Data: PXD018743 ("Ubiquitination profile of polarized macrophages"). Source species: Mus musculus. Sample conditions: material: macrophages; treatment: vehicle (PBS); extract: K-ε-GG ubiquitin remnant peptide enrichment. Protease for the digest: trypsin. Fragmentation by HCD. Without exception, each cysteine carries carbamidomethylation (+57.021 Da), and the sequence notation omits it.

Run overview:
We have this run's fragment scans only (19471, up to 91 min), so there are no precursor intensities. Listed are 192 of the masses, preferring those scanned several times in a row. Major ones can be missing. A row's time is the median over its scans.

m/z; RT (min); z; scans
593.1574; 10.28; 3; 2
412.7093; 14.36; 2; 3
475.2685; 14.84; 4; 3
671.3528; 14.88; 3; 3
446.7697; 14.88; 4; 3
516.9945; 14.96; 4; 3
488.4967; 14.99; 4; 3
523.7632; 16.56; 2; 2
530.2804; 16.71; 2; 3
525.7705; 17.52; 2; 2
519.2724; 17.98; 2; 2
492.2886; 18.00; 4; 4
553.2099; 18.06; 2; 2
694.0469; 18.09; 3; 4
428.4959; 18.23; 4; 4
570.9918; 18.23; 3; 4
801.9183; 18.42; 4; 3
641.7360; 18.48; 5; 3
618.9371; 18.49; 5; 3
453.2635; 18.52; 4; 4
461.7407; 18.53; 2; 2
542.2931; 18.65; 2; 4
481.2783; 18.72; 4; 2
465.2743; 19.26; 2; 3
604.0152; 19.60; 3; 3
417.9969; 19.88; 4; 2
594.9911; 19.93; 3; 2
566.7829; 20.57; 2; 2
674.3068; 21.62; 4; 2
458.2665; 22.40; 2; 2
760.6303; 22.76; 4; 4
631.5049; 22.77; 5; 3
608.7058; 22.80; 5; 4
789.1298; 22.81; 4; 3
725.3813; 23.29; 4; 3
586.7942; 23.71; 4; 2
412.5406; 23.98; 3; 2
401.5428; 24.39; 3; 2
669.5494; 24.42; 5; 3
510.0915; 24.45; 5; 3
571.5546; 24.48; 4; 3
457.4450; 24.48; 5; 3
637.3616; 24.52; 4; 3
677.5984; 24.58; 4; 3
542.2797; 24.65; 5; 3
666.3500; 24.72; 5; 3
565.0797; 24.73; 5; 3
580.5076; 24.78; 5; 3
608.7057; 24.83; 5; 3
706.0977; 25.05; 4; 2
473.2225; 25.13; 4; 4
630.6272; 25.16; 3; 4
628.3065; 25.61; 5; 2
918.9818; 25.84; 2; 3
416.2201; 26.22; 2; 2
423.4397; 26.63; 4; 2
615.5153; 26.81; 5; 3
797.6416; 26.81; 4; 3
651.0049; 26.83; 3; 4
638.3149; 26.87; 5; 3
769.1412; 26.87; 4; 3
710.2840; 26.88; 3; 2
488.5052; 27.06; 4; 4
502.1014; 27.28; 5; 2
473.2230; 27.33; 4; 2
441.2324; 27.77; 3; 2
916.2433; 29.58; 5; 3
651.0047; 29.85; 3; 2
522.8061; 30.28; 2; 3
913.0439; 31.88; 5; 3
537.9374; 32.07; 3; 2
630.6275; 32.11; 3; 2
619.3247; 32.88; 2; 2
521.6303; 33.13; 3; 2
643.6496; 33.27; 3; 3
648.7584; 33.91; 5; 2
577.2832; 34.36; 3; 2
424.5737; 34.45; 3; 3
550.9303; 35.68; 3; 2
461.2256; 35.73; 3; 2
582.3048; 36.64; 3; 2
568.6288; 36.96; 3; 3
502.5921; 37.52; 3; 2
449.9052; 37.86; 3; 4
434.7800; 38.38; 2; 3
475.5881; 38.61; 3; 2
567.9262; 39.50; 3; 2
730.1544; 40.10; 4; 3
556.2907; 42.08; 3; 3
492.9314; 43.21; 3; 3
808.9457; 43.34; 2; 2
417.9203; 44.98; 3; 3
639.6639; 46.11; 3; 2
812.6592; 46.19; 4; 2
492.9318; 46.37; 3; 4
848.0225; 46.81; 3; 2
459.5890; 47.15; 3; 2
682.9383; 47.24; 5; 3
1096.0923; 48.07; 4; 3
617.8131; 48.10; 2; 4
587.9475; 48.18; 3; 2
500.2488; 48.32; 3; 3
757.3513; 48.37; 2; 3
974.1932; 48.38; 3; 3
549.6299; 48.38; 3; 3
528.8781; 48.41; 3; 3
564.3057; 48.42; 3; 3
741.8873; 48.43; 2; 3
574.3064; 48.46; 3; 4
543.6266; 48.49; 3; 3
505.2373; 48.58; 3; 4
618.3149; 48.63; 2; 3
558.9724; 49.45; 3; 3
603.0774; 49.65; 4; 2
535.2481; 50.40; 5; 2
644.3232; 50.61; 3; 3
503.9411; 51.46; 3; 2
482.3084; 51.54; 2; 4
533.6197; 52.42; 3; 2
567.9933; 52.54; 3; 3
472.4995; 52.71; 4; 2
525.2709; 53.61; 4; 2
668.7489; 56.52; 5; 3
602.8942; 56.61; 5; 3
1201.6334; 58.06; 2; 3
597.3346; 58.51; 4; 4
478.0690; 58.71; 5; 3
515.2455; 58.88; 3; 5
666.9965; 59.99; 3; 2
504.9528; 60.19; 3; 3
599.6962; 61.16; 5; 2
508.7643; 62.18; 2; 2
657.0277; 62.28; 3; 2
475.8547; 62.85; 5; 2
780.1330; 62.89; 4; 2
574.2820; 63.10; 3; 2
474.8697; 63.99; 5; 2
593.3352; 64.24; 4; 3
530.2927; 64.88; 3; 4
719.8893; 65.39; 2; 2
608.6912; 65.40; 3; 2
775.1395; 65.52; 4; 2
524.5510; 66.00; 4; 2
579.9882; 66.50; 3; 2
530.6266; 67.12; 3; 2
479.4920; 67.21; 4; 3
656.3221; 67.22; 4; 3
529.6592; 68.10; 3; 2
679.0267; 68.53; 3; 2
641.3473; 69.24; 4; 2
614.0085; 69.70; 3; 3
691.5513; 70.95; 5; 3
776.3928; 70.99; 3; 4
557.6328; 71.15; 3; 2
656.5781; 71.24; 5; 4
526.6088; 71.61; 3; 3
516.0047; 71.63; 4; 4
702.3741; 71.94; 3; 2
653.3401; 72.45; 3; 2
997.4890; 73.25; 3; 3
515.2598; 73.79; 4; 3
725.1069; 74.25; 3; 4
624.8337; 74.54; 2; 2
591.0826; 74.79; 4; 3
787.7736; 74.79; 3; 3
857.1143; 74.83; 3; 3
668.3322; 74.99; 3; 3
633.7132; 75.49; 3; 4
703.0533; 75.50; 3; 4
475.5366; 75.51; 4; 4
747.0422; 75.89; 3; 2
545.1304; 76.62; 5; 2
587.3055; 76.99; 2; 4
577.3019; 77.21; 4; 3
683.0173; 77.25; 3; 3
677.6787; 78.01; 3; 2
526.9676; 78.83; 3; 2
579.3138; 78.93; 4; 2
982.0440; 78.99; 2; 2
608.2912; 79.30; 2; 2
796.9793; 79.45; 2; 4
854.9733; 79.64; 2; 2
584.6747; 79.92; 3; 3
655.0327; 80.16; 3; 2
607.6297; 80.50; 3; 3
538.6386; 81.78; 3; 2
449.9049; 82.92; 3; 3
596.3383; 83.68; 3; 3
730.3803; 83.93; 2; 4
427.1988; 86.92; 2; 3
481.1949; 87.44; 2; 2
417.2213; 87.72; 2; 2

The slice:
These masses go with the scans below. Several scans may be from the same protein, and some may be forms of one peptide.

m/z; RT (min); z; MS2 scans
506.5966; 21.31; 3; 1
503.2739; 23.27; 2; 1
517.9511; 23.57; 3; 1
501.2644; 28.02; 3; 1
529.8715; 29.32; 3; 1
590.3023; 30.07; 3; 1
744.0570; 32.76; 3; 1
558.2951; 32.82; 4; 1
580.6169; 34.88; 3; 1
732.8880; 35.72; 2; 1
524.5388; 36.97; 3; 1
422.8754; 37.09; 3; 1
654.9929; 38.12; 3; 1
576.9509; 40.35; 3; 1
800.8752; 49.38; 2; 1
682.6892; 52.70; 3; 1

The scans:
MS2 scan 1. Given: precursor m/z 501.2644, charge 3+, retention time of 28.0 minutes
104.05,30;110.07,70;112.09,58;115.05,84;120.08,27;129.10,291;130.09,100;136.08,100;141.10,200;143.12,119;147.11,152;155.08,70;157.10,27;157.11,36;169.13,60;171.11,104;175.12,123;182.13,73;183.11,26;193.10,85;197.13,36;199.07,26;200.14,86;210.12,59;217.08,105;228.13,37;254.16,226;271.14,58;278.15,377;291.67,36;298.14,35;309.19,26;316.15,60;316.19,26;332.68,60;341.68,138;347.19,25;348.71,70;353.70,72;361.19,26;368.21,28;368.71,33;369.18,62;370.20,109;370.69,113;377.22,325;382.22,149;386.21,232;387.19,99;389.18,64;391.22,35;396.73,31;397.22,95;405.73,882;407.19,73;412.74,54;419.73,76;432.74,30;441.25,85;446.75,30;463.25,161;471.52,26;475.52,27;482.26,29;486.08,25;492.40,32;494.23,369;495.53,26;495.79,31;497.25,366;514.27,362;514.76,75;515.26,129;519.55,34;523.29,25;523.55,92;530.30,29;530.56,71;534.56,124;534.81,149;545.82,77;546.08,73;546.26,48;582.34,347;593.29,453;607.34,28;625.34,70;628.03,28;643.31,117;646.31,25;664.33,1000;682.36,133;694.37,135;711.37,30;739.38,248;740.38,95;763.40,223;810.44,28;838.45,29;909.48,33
Marked peaks:
664.33: y6
593.29: y5
278.15: y2
494.23: y4
497.25: b4
129.10: y1-18
739.38: b5
254.16: b2
763.40: y7
147.11: y1
382.22: b3
370.20: b5^2
130.09: y1-17
387.19: internal-AVSE
419.73: b6^2
407.19: y3
389.18: y3-18
316.15: internal-VSE
112.09: imm. R-17
298.14: internal-VSE-18
909.48: b7
104.05: imm. M
838.45: b6
361.19: b5-18^2
Top candidate: RPQDK[+114.0429]VAVSEMK
Chance of being right: 99%
Source protein: Cytoplasmic aconitate hydratase (Aco1, P28271)

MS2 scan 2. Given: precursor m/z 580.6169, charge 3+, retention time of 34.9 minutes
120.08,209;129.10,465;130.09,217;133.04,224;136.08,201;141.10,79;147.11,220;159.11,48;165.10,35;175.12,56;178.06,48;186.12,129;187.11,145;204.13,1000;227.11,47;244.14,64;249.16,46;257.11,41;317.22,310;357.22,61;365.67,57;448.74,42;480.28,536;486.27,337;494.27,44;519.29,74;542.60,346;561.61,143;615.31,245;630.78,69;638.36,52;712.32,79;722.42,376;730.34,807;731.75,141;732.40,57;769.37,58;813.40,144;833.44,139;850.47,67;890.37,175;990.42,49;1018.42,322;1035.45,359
Marked peaks:
204.13: y2
730.34: b6
480.28: y4
129.10: y1-18
722.42: y5
486.27: b4
1018.42: b8
317.22: y3
615.31: b5
133.04: imm. C(cam)
147.11: y1
130.09: y1-17
136.08: imm. Y
890.37: b7
187.11: y2-17
186.12: y2-18
712.32: b10^2
519.29: internal-K[+114.0429]YL
630.78: b9^2
850.47: y6
244.14: b2
357.22: b3
365.67: b6^2
990.42: a8
159.11: y3^2
227.11: b2-17
Top candidate: SRIEEDCQK[+114.0429]YLGK
Chance of being right: 99%
Source protein: Myeloid differentiation primary response protein MyD88 (Myd88, P22366)

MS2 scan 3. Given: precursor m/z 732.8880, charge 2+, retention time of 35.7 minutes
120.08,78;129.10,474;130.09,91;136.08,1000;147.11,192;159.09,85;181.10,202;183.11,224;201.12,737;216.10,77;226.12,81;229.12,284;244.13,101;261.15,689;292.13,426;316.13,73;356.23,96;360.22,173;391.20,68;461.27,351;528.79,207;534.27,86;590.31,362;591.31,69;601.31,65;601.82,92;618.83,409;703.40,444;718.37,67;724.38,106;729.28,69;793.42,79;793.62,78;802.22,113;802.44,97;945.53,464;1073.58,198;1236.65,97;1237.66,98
Marked peaks:
136.08: imm. Y
201.12: a2
261.15: y2
129.10: y1-18
945.53: y7
703.40: y6
292.13: internal-YQ
618.83: y9^2
590.31: y5
461.27: y4
229.12: b2
528.79: y8-17^2
147.11: y1
360.22: y3
244.13: y2-17
1237.66: y9 13C
1236.65: y9
356.23: internal-K[+114.0429]I
130.09: y1-17
534.27: internal-YQK[+114.0429]
391.20: internal-VYQ
Top candidate: EVYQK[+114.0429]IETVNK
Chance of being right: 99%
Source protein: Cytoplasmic aconitate hydratase (Aco1, P28271)

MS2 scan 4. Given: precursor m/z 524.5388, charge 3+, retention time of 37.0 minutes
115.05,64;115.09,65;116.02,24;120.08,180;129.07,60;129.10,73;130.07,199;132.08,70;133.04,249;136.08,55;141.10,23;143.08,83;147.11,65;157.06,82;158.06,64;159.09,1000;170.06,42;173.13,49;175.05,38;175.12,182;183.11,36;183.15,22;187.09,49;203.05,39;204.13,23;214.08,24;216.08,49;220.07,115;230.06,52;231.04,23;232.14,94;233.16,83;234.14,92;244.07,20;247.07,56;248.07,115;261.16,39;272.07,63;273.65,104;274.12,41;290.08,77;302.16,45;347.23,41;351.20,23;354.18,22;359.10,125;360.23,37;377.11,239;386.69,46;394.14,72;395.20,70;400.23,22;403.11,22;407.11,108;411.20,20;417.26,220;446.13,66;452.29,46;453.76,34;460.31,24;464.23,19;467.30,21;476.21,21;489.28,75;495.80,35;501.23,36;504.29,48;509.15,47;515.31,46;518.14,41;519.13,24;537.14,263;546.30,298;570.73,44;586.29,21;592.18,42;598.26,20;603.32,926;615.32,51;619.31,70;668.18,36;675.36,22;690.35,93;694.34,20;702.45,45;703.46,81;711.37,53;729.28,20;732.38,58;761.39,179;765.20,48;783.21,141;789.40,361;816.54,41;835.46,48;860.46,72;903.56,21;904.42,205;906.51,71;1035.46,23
Marked peaks:
159.09: imm. W
603.32: y4
789.40: y5
546.30: y3
537.14: b4
133.04: a1
377.11: b3
417.26: y2
904.42: y6
175.12: y1
783.21: b6
359.10: b3-18
220.07: a2
248.07: b2
407.11: internal-CMD
273.65: y3^2
290.08: internal-EC
395.20: y5^2
272.07: internal-EC-18
247.07: internal-MD
230.06: b2-18
765.20: b6-18
509.15: a4
386.69: y5-17^2
302.16: y4^2
668.18: b5
519.13: b4-18
1035.46: y7
400.23: y2-17
586.29: y4-17
598.26: y8^2
Top candidate: CSECMDWGEK[+114.0429]R
Chance of being right: 99%
Source protein: Transmembrane protein 50A (Tmem50a, Q9CXL1)

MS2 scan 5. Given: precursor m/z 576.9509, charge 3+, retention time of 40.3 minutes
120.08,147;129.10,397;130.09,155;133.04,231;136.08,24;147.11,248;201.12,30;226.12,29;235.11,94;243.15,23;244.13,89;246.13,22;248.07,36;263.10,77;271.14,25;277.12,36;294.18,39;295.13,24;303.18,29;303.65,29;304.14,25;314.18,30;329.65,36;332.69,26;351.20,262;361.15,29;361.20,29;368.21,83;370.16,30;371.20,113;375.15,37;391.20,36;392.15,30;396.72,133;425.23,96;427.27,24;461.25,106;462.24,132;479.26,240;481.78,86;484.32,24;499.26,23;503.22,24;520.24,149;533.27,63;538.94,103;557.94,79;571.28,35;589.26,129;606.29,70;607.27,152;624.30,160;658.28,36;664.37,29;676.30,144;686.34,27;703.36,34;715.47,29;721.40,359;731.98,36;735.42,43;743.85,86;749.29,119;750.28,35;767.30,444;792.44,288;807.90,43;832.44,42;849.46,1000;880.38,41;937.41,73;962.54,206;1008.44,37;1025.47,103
Marked peaks:
849.46: y7
767.30: b6
129.10: y1-18
721.40: y5
792.44: y6
351.20: y3
147.11: y1
479.26: y4
133.04: imm. C(cam)
962.54: y8
130.09: y1-17
607.27: b5
520.24: b4
120.08: imm. F
396.72: y6^2
462.24: y4-17
589.26: b5-18
749.29: b6-18
371.20: internal-K[+114.0429]Q
461.25: y4-18
425.23: y7^2
235.11: internal-DF-28
244.13: b2
481.78: y8^2
263.10: internal-DF
937.41: b8
832.44: y7-17
880.38: b7
294.18: y2
375.15: b6-18^2
1008.44: b9
391.20: b3
277.12: internal-FE
248.07: internal-SC
750.28: b6-17
571.28: prec-17^3
392.15: internal-DFE
314.18: internal-AK[+114.0429]
361.15: internal-SCL
226.12: b2-18
361.20: y5^2
304.14: b5^2
295.13: b5-18^2
503.22: b4-17
499.26: internal-GAK[+114.0429]Q
Top candidate: KDFESCLGAK[+114.0429]QGFK
Chance of being right: 99%
Source protein: Cytoplasmic aconitate hydratase (Aco1, P28271)

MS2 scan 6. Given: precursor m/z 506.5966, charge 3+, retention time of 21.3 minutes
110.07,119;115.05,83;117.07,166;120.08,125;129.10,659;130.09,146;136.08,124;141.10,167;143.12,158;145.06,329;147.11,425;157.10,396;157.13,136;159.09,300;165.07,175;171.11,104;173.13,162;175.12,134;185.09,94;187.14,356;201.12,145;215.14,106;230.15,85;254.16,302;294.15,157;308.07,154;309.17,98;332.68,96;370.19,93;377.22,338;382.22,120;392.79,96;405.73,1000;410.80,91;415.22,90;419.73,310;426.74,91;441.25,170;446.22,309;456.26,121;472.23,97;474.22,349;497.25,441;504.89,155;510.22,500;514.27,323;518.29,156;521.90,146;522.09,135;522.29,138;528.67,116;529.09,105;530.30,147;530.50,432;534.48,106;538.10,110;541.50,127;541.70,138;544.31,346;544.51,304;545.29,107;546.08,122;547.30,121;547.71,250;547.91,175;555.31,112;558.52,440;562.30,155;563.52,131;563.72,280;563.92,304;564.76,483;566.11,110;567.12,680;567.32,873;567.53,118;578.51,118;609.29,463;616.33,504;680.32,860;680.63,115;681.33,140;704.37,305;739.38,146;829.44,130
Relative to scan 1, this peptide measures about 16.00 Da heavier. Shared peaks include that scan's b2, b3, b4, b5, b5^2, b6^2 and y1. Shifted by that mass: that scan's y2 to 294.15, y4 to 510.22, y5 to 609.29, y6 to 680.32.
Marked peaks:
680.32: y6
129.10: y1-18
616.33: y6-64
510.22: y4
609.29: y5
497.25: b4
147.11: y1
419.73: b6^2
446.22: y4-64
254.16: b2
294.15: y2
739.38: b5
130.09: y1-17
681.33: y11^2
382.22: b3
545.29: y5-64
370.19: b5^2
230.15: y2-64
Top candidate: RPQDK[+114.0429]VAVSEM[+15.9949]K
Chance of being right: 99%
Source protein: Cytoplasmic aconitate hydratase (Aco1, P28271)

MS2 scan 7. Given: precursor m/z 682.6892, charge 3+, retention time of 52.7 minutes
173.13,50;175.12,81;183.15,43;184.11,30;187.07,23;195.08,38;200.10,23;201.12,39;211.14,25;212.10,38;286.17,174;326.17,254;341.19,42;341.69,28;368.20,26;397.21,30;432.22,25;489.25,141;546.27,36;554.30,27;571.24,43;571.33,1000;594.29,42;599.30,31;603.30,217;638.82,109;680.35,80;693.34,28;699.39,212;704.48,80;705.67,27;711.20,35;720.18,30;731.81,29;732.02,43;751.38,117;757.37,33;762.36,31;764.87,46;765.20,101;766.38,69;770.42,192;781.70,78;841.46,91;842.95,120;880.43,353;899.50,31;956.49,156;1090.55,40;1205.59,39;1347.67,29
Marked peaks:
571.33: y4
880.43: b8
326.17: internal-PLD
603.30: b11^2
699.39: y5
770.42: y6
286.17: y4^2
956.49: y8
489.25: b9^2
751.38: b7
638.82: b12^2
841.46: y7
175.12: y1
680.35: b6
183.15: internal-PL-28
594.29: b11-18^2
1090.55: b10
1205.59: b11
195.08: b2-17
212.10: b2
184.11: a2
1347.67: b13
341.69: y5-17^2
554.30: y4-17
211.14: internal-PL
187.07: internal-DA
200.10: internal-AQ
Top candidate: NPFAHLAEPLDAAQPGK[+114.0429]R
Chance of being right: 99%
Source protein: Cytoplasmic aconitate hydratase (Aco1, P28271)

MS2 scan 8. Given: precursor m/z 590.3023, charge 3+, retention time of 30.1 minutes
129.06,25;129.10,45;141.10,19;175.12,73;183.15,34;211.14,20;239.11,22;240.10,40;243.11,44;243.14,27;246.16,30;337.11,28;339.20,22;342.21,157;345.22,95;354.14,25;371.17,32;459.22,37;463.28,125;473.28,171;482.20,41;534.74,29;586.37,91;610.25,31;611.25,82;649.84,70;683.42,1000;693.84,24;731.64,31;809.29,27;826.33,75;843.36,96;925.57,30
Marked peaks:
683.42: y6
473.28: y4
342.21: y6^2
463.28: y7^2
345.22: y3
586.37: y5
611.25: b5-17
826.33: b7-18
175.12: y1
243.11: internal-QN
482.20: b4-17
240.10: b2-17
459.22: internal-SEK[+114.0429]
183.15: internal-PL-28
371.17: b3
610.25: b5-18
246.16: y2
534.74: b8-18^2
354.14: b3-17
339.20: internal-PLQ
239.11: b2-18
211.14: internal-PL
Top candidate: QQNQESEK[+114.0429]PLQVAR
Chance of being right: 99%
Source protein: Myeloid differentiation primary response protein MyD88 (Myd88, P22366)

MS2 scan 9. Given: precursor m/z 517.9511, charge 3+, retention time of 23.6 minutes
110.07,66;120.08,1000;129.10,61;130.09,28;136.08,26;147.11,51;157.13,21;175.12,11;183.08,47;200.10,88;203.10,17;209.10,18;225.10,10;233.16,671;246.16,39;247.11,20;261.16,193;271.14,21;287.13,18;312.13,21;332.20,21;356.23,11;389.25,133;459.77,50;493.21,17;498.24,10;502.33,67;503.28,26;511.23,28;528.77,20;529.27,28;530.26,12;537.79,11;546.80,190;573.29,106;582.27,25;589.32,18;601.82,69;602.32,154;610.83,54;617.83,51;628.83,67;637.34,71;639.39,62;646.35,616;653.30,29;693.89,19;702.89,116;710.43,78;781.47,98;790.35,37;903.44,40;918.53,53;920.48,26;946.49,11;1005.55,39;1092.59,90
Marked peaks:
120.08: imm. F
233.16: a2
646.35: y11^2
261.16: b2
546.80: y9^2
602.32: y10-17^2
389.25: y2
702.89: y12^2
573.29: b11-18^2
781.47: y6
1092.59: y9
200.10: internal-AQ
710.43: y5
637.34: y11-18^2
601.82: y10-18^2
502.33: y3
110.07: imm. H
639.39: y4
129.10: y1-18
610.83: y10^2
918.53: y7
147.11: y1
459.77: y7^2
1005.55: y8
130.09: y1-17
503.28: y8^2
312.13: internal-SSH
332.20: b3
693.89: y12-18^2
209.10: internal-HA
287.13: internal-AQS
530.26: b5-17
356.23: internal-LK[+114.0429]
537.79: y9-18^2
225.10: internal-SH
Top candidate: FLAQSSHAAHLK[+114.0429]K
Chance of being right: 99%
Source protein: Leucine-rich repeat-containing protein 14 (Lrrc14, Q8VC16)

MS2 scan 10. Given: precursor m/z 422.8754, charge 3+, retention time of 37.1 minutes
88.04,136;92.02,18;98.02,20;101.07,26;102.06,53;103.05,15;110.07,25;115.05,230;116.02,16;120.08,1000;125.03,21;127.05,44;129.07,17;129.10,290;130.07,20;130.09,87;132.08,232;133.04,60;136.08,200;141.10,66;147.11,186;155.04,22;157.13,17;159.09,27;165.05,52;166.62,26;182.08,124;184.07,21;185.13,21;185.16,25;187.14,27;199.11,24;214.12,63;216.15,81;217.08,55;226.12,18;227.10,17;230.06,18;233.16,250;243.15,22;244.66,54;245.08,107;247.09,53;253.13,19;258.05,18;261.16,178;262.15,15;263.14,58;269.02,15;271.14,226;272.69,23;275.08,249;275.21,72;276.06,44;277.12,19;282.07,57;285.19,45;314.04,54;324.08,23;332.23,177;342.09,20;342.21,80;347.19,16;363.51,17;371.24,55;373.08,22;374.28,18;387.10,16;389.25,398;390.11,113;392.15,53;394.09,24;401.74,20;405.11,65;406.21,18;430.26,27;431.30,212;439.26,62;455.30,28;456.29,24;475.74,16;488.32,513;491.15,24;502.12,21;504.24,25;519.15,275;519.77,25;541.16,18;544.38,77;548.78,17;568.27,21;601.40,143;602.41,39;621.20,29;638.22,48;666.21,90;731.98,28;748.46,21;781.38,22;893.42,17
Marked peaks:
120.08: imm. F
488.32: y3
389.25: y2
129.10: y1-18
519.15: b4
233.16: internal-FL-28
275.08: b2
147.11: y1
261.16: internal-FL
601.40: y4
88.04: imm. D
390.11: b3
245.08: internal-DE
666.21: b5
130.09: y1-17
342.21: internal-VK[+114.0429]
405.11: internal-CDE
439.26: y6^2
133.04: imm. C(cam)
371.24: y2-18
217.08: internal-DE-28
244.66: y3^2
392.15: internal-DEF
247.09: a2
102.06: imm. E
638.22: a5
276.06: internal-CD
455.30: internal-LVK[+114.0429]
430.26: y6-18^2
491.15: a4
373.08: b3-17
502.12: b4-17
568.27: y8-17^2
277.12: internal-EF
258.05: b2-17
387.10: internal-CDE-18
Top candidate: NCDEFLVK[+114.0429]K
Chance of being right: 99%
Source protein: Cytoplasmic aconitate hydratase (Aco1, P28271)

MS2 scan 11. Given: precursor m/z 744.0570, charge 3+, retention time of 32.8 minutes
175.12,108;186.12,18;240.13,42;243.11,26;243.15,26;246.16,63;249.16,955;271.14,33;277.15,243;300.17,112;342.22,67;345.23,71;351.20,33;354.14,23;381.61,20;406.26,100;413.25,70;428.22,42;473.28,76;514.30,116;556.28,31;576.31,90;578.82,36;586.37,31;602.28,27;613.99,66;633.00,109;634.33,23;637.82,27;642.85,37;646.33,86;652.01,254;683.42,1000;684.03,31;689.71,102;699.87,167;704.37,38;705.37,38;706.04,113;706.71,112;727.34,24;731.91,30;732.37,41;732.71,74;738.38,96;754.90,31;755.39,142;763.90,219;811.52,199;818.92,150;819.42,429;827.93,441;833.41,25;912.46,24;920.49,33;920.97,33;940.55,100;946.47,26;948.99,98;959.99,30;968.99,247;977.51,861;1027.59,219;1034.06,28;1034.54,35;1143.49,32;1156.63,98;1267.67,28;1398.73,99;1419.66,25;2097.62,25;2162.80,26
Compared with scan 8, the neutral mass is about 461.26 Da heavier. Shared peaks include scan 8's y1, y2, y3, y4, y5, y6 and y6^2.
Marked peaks:
683.42: y6
249.16: a2
977.51: y16^2
827.93: y14^2
819.42: y14-17^2
652.01: y16^3
968.99: y16-17^2
277.15: b2
763.90: y13^2
1027.59: y9
811.52: y7
699.87: y12^2
818.92: y14-18^2
755.39: y13-17^2
514.30: y9^2
300.17: internal-GK[+114.0429]
633.00: y15^3
175.12: y1
689.71: y17^3
406.26: y7^2
940.55: y8
1398.73: y12
948.99: y15^2
1156.63: y10
738.38: prec-17^3
576.31: b4
473.28: y4
345.23: y3
413.25: internal-LGK[+114.0429]
342.22: y6^2
246.16: y2
428.22: internal-GK[+114.0429]Q
704.37: b5
642.85: y11^2
578.82: y10^2
586.37: y5
556.28: internal-GK[+114.0429]QQ
754.90: y13-18^2
1267.67: y11-17
1034.06: y17^2
946.47: b7
243.11: internal-QN
1419.66: b11
634.33: y11-17^2
Top candidate: YLGK[+114.0429]QQNQESEKPLQVAR
Chance of being right: 99%
Source protein: Myeloid differentiation primary response protein MyD88 (Myd88, P22366)

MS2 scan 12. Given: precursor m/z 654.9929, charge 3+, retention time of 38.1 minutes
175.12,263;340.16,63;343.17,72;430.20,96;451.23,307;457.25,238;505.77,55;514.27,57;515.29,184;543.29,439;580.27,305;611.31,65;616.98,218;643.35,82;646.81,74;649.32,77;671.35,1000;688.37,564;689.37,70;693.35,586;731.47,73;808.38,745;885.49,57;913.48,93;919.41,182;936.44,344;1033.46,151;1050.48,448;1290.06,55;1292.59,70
Marked peaks:
671.35: b6
808.38: y6
693.35: y5
1050.48: y8
543.29: b5
936.44: y7
451.23: y3
580.27: y4
175.12: y1
457.25: b7^2
515.29: a5
919.41: y7-17
1033.46: y8-17
430.20: b4
913.48: b7
649.32: prec-17^3
646.81: y9^2
343.17: b3
885.49: a7
514.27: b8^2
Top candidate: RADSLQK[+114.0429]NQDLEFER
Chance of being right: 99%
Source protein: Cytoplasmic aconitate hydratase (Aco1, P28271)

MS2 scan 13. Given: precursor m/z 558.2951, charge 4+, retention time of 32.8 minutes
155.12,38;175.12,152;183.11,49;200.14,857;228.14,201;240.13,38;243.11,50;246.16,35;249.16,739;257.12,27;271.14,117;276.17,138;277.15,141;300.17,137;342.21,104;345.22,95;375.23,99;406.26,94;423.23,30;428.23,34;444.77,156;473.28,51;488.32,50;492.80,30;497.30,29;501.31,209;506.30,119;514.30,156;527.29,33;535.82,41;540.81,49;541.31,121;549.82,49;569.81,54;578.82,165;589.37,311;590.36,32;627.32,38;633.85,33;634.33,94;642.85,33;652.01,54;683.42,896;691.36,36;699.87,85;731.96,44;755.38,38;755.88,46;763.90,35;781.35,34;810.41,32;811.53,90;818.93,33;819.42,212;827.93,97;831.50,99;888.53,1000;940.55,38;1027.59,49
Same neutral mass as scan 11, in a different charge state and at about the same time. The peaks in common include scan 11's y9, y9^2, y10^2, y11^2, y12^2, y13^2, y14^2 and y16^3.
Marked peaks:
683.42: y6
200.14: internal-QV-28
249.16: a2
819.42: y14-17^2
228.14: internal-QV
578.82: y10^2
514.30: y9^2
175.12: y1
277.15: b2
300.17: internal-GK[+114.0429]
541.31: internal-LGK[+114.0429]Q
342.21: y6^2
827.93: y14^2
345.22: y3
406.26: y7^2
634.33: y11-17^2
699.87: y12^2
652.01: y16^3
569.81: y10-18^2
473.28: y4
243.11: internal-QN
1027.59: y9
755.88: y13-17^2 13C
940.55: y8
755.38: y13-17^2
691.36: y12-17^2
246.16: y2
763.90: y13^2
633.85: y11-18^2
818.93: y14-18^2
642.85: y11^2
257.12: internal-QQ
Top candidate: YLGK[+114.0429]QQNQESEKPLQVAR
Chance of being right: 99%
Source protein: Myeloid differentiation primary response protein MyD88 (Myd88, P22366)

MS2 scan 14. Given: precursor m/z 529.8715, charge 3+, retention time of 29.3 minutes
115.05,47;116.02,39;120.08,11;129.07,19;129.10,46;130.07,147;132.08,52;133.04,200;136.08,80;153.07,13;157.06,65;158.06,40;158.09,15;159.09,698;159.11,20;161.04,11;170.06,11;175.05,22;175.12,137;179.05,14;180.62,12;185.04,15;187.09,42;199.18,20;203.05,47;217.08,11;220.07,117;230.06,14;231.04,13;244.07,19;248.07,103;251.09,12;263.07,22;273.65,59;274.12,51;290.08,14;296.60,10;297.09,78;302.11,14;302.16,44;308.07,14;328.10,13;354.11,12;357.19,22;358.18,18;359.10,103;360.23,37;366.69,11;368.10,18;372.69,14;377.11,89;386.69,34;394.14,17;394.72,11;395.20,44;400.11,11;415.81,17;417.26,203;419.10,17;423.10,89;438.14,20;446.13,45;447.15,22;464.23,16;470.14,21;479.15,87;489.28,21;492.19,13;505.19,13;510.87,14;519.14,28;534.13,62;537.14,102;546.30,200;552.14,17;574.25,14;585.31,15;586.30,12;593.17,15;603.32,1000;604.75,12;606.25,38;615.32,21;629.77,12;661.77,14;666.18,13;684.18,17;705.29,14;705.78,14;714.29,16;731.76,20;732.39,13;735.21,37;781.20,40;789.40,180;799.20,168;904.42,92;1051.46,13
Against scan 4, this peptide measures about 16.00 Da heavier. Shared peaks include that scan's y2, y3, y3^2, y4, y4^2, y5, y5^2 and y6. Moved by the same mass, divided by the ion's charge: that scan's b5 to 684.18, b6 to 799.20, y7 to 1051.46, y8^2 to 606.25.
Marked peaks:
603.32: y4
159.09: imm. W
417.26: y2
546.30: y3
133.04: a1
789.40: y5
799.20: b6
175.12: y1
220.07: a2
248.07: b2
359.10: b3-18
537.14: b4
904.42: y6
423.10: internal-CM[+15.9949]D
377.11: b3
273.65: y3^2
274.12: internal-DW-28
302.16: y4^2
395.20: y5^2
781.20: b6-18
606.25: y8^2
735.21: b6-64
386.69: y5-17^2
263.07: internal-M[+15.9949]D
684.18: b5
714.29: y10^2
158.09: y1-17
585.31: y4-18
308.07: internal-CM[+15.9949]
290.08: internal-EC
230.06: b2-18
661.77: y9-18^2
705.78: y10-17^2
302.11: internal-DW
574.25: y8-64^2
705.29: y10-18^2
1051.46: y7
666.18: b5-18
586.30: y4-17
217.08: internal-SE
Top candidate: CSECM[+15.9949]DWGEK[+114.0429]R
Chance of being right: 99%
Source protein: Transmembrane protein 50A (Tmem50a, Q9CXL1)

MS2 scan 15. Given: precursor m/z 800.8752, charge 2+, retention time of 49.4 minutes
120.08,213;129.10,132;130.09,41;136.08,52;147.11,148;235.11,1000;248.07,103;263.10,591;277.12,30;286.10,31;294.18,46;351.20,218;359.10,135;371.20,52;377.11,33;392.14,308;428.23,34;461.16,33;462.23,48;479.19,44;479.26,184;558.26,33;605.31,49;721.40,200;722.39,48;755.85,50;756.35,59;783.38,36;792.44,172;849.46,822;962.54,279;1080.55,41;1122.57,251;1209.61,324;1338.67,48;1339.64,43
Against scan 5, this peptide measures about 128.10 Da lighter. Recurring here: scan 5's y1, y2, y3, y4, y5, y6, y7 and y8. Shifted by that mass: scan 5's b3 to 263.10 (b2 here), b4 to 392.14 (b3 here).
Marked peaks:
235.11: a2
849.46: y7
263.10: b2
1209.61: y10
392.14: b3
962.54: y8
1122.57: y9
351.20: y3
120.08: imm. F
721.40: y5
479.26: y4
792.44: y6
147.11: y1
359.10: internal-ESC-18
129.10: y1-18
248.07: internal-SC
371.20: internal-K[+114.0429]Q
605.31: y10^2
462.23: y4-17
294.18: y2
130.09: y1-17
428.23: internal-K[+114.0429]QG
377.11: internal-ESC
461.16: b4-18
277.12: internal-FE
Top candidate: DFESCLGAK[+114.0429]QGFK
Chance of being right: 99%
Source protein: Cytoplasmic aconitate hydratase (Aco1, P28271)

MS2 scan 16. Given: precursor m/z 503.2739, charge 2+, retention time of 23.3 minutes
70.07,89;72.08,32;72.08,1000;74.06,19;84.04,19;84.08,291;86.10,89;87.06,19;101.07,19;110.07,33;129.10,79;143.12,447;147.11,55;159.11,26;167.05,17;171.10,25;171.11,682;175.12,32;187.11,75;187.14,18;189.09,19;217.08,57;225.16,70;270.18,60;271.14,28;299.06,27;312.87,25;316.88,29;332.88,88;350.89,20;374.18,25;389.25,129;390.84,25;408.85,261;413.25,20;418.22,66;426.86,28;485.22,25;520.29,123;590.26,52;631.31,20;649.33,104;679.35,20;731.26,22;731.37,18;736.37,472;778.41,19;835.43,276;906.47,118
Marked peaks:
72.08: imm. V
171.11: b2
736.37: y5
143.12: a2
84.08: imm. K-17
835.43: y6
389.25: y2
520.29: y3
906.47: y7
129.10: y1-18
187.11: internal-VS
418.22: y6^2
270.18: b3
217.08: internal-SE
147.11: y1
590.26: internal-SEMK[+114.0429]
159.11: internal-VS-28
374.18: internal-MK[+114.0429]
189.09: internal-SE-28
84.04: imm. E-18
Top candidate: VAVSEMK[+114.0429]K
Chance of being right: 99%
Source protein: Cytoplasmic aconitate hydratase (Aco1, P28271)

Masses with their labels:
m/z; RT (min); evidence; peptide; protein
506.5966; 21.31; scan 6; RPQDK[+114.0429]VAVSEM[+15.9949]K; Aco1
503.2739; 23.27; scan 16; VAVSEMK[+114.0429]K; Aco1
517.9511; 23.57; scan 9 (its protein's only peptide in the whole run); FLAQSSHAAHLK[+114.0429]K; Lrrc14 (rests on one peptide)
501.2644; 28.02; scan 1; RPQDK[+114.0429]VAVSEMK; Aco1
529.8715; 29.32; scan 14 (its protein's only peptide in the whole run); CSECM[+15.9949]DWGEK[+114.0429]R; Tmem50a (rests on one peptide)
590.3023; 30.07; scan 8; QQNQESEK[+114.0429]PLQVAR; Myd88
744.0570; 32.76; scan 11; YLGK[+114.0429]QQNQESEKPLQVAR; Myd88
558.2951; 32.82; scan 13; YLGK[+114.0429]QQNQESEKPLQVAR; Myd88
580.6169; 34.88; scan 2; SRIEEDCQK[+114.0429]YLGK; Myd88
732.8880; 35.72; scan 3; EVYQK[+114.0429]IETVNK; Aco1
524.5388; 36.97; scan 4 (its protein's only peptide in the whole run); CSECMDWGEK[+114.0429]R; Tmem50a (rests on one peptide)
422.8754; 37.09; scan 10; NCDEFLVK[+114.0429]K; Aco1
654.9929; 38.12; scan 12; RADSLQK[+114.0429]NQDLEFER; Aco1
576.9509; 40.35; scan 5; KDFESCLGAK[+114.0429]QGFK; Aco1
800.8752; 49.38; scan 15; DFESCLGAK[+114.0429]QGFK; Aco1
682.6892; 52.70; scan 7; NPFAHLAEPLDAAQPGK[+114.0429]R; Aco1

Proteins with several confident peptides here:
- Scans 1, 3, 5, 6, 7, 10, 12, 15 and 16: 8 peptides of Cytoplasmic aconitate hydratase (Aco1, P28271). These scans cover residues 3-20, 49-57, 135-149, 375-400 and 611-621 of its 889 residues.
- Scans 2, 8, 11 and 13: 3 peptides of Myeloid differentiation primary response protein MyD88 (Myd88, P22366). These scans cover residues 107-133 of its 296 residues.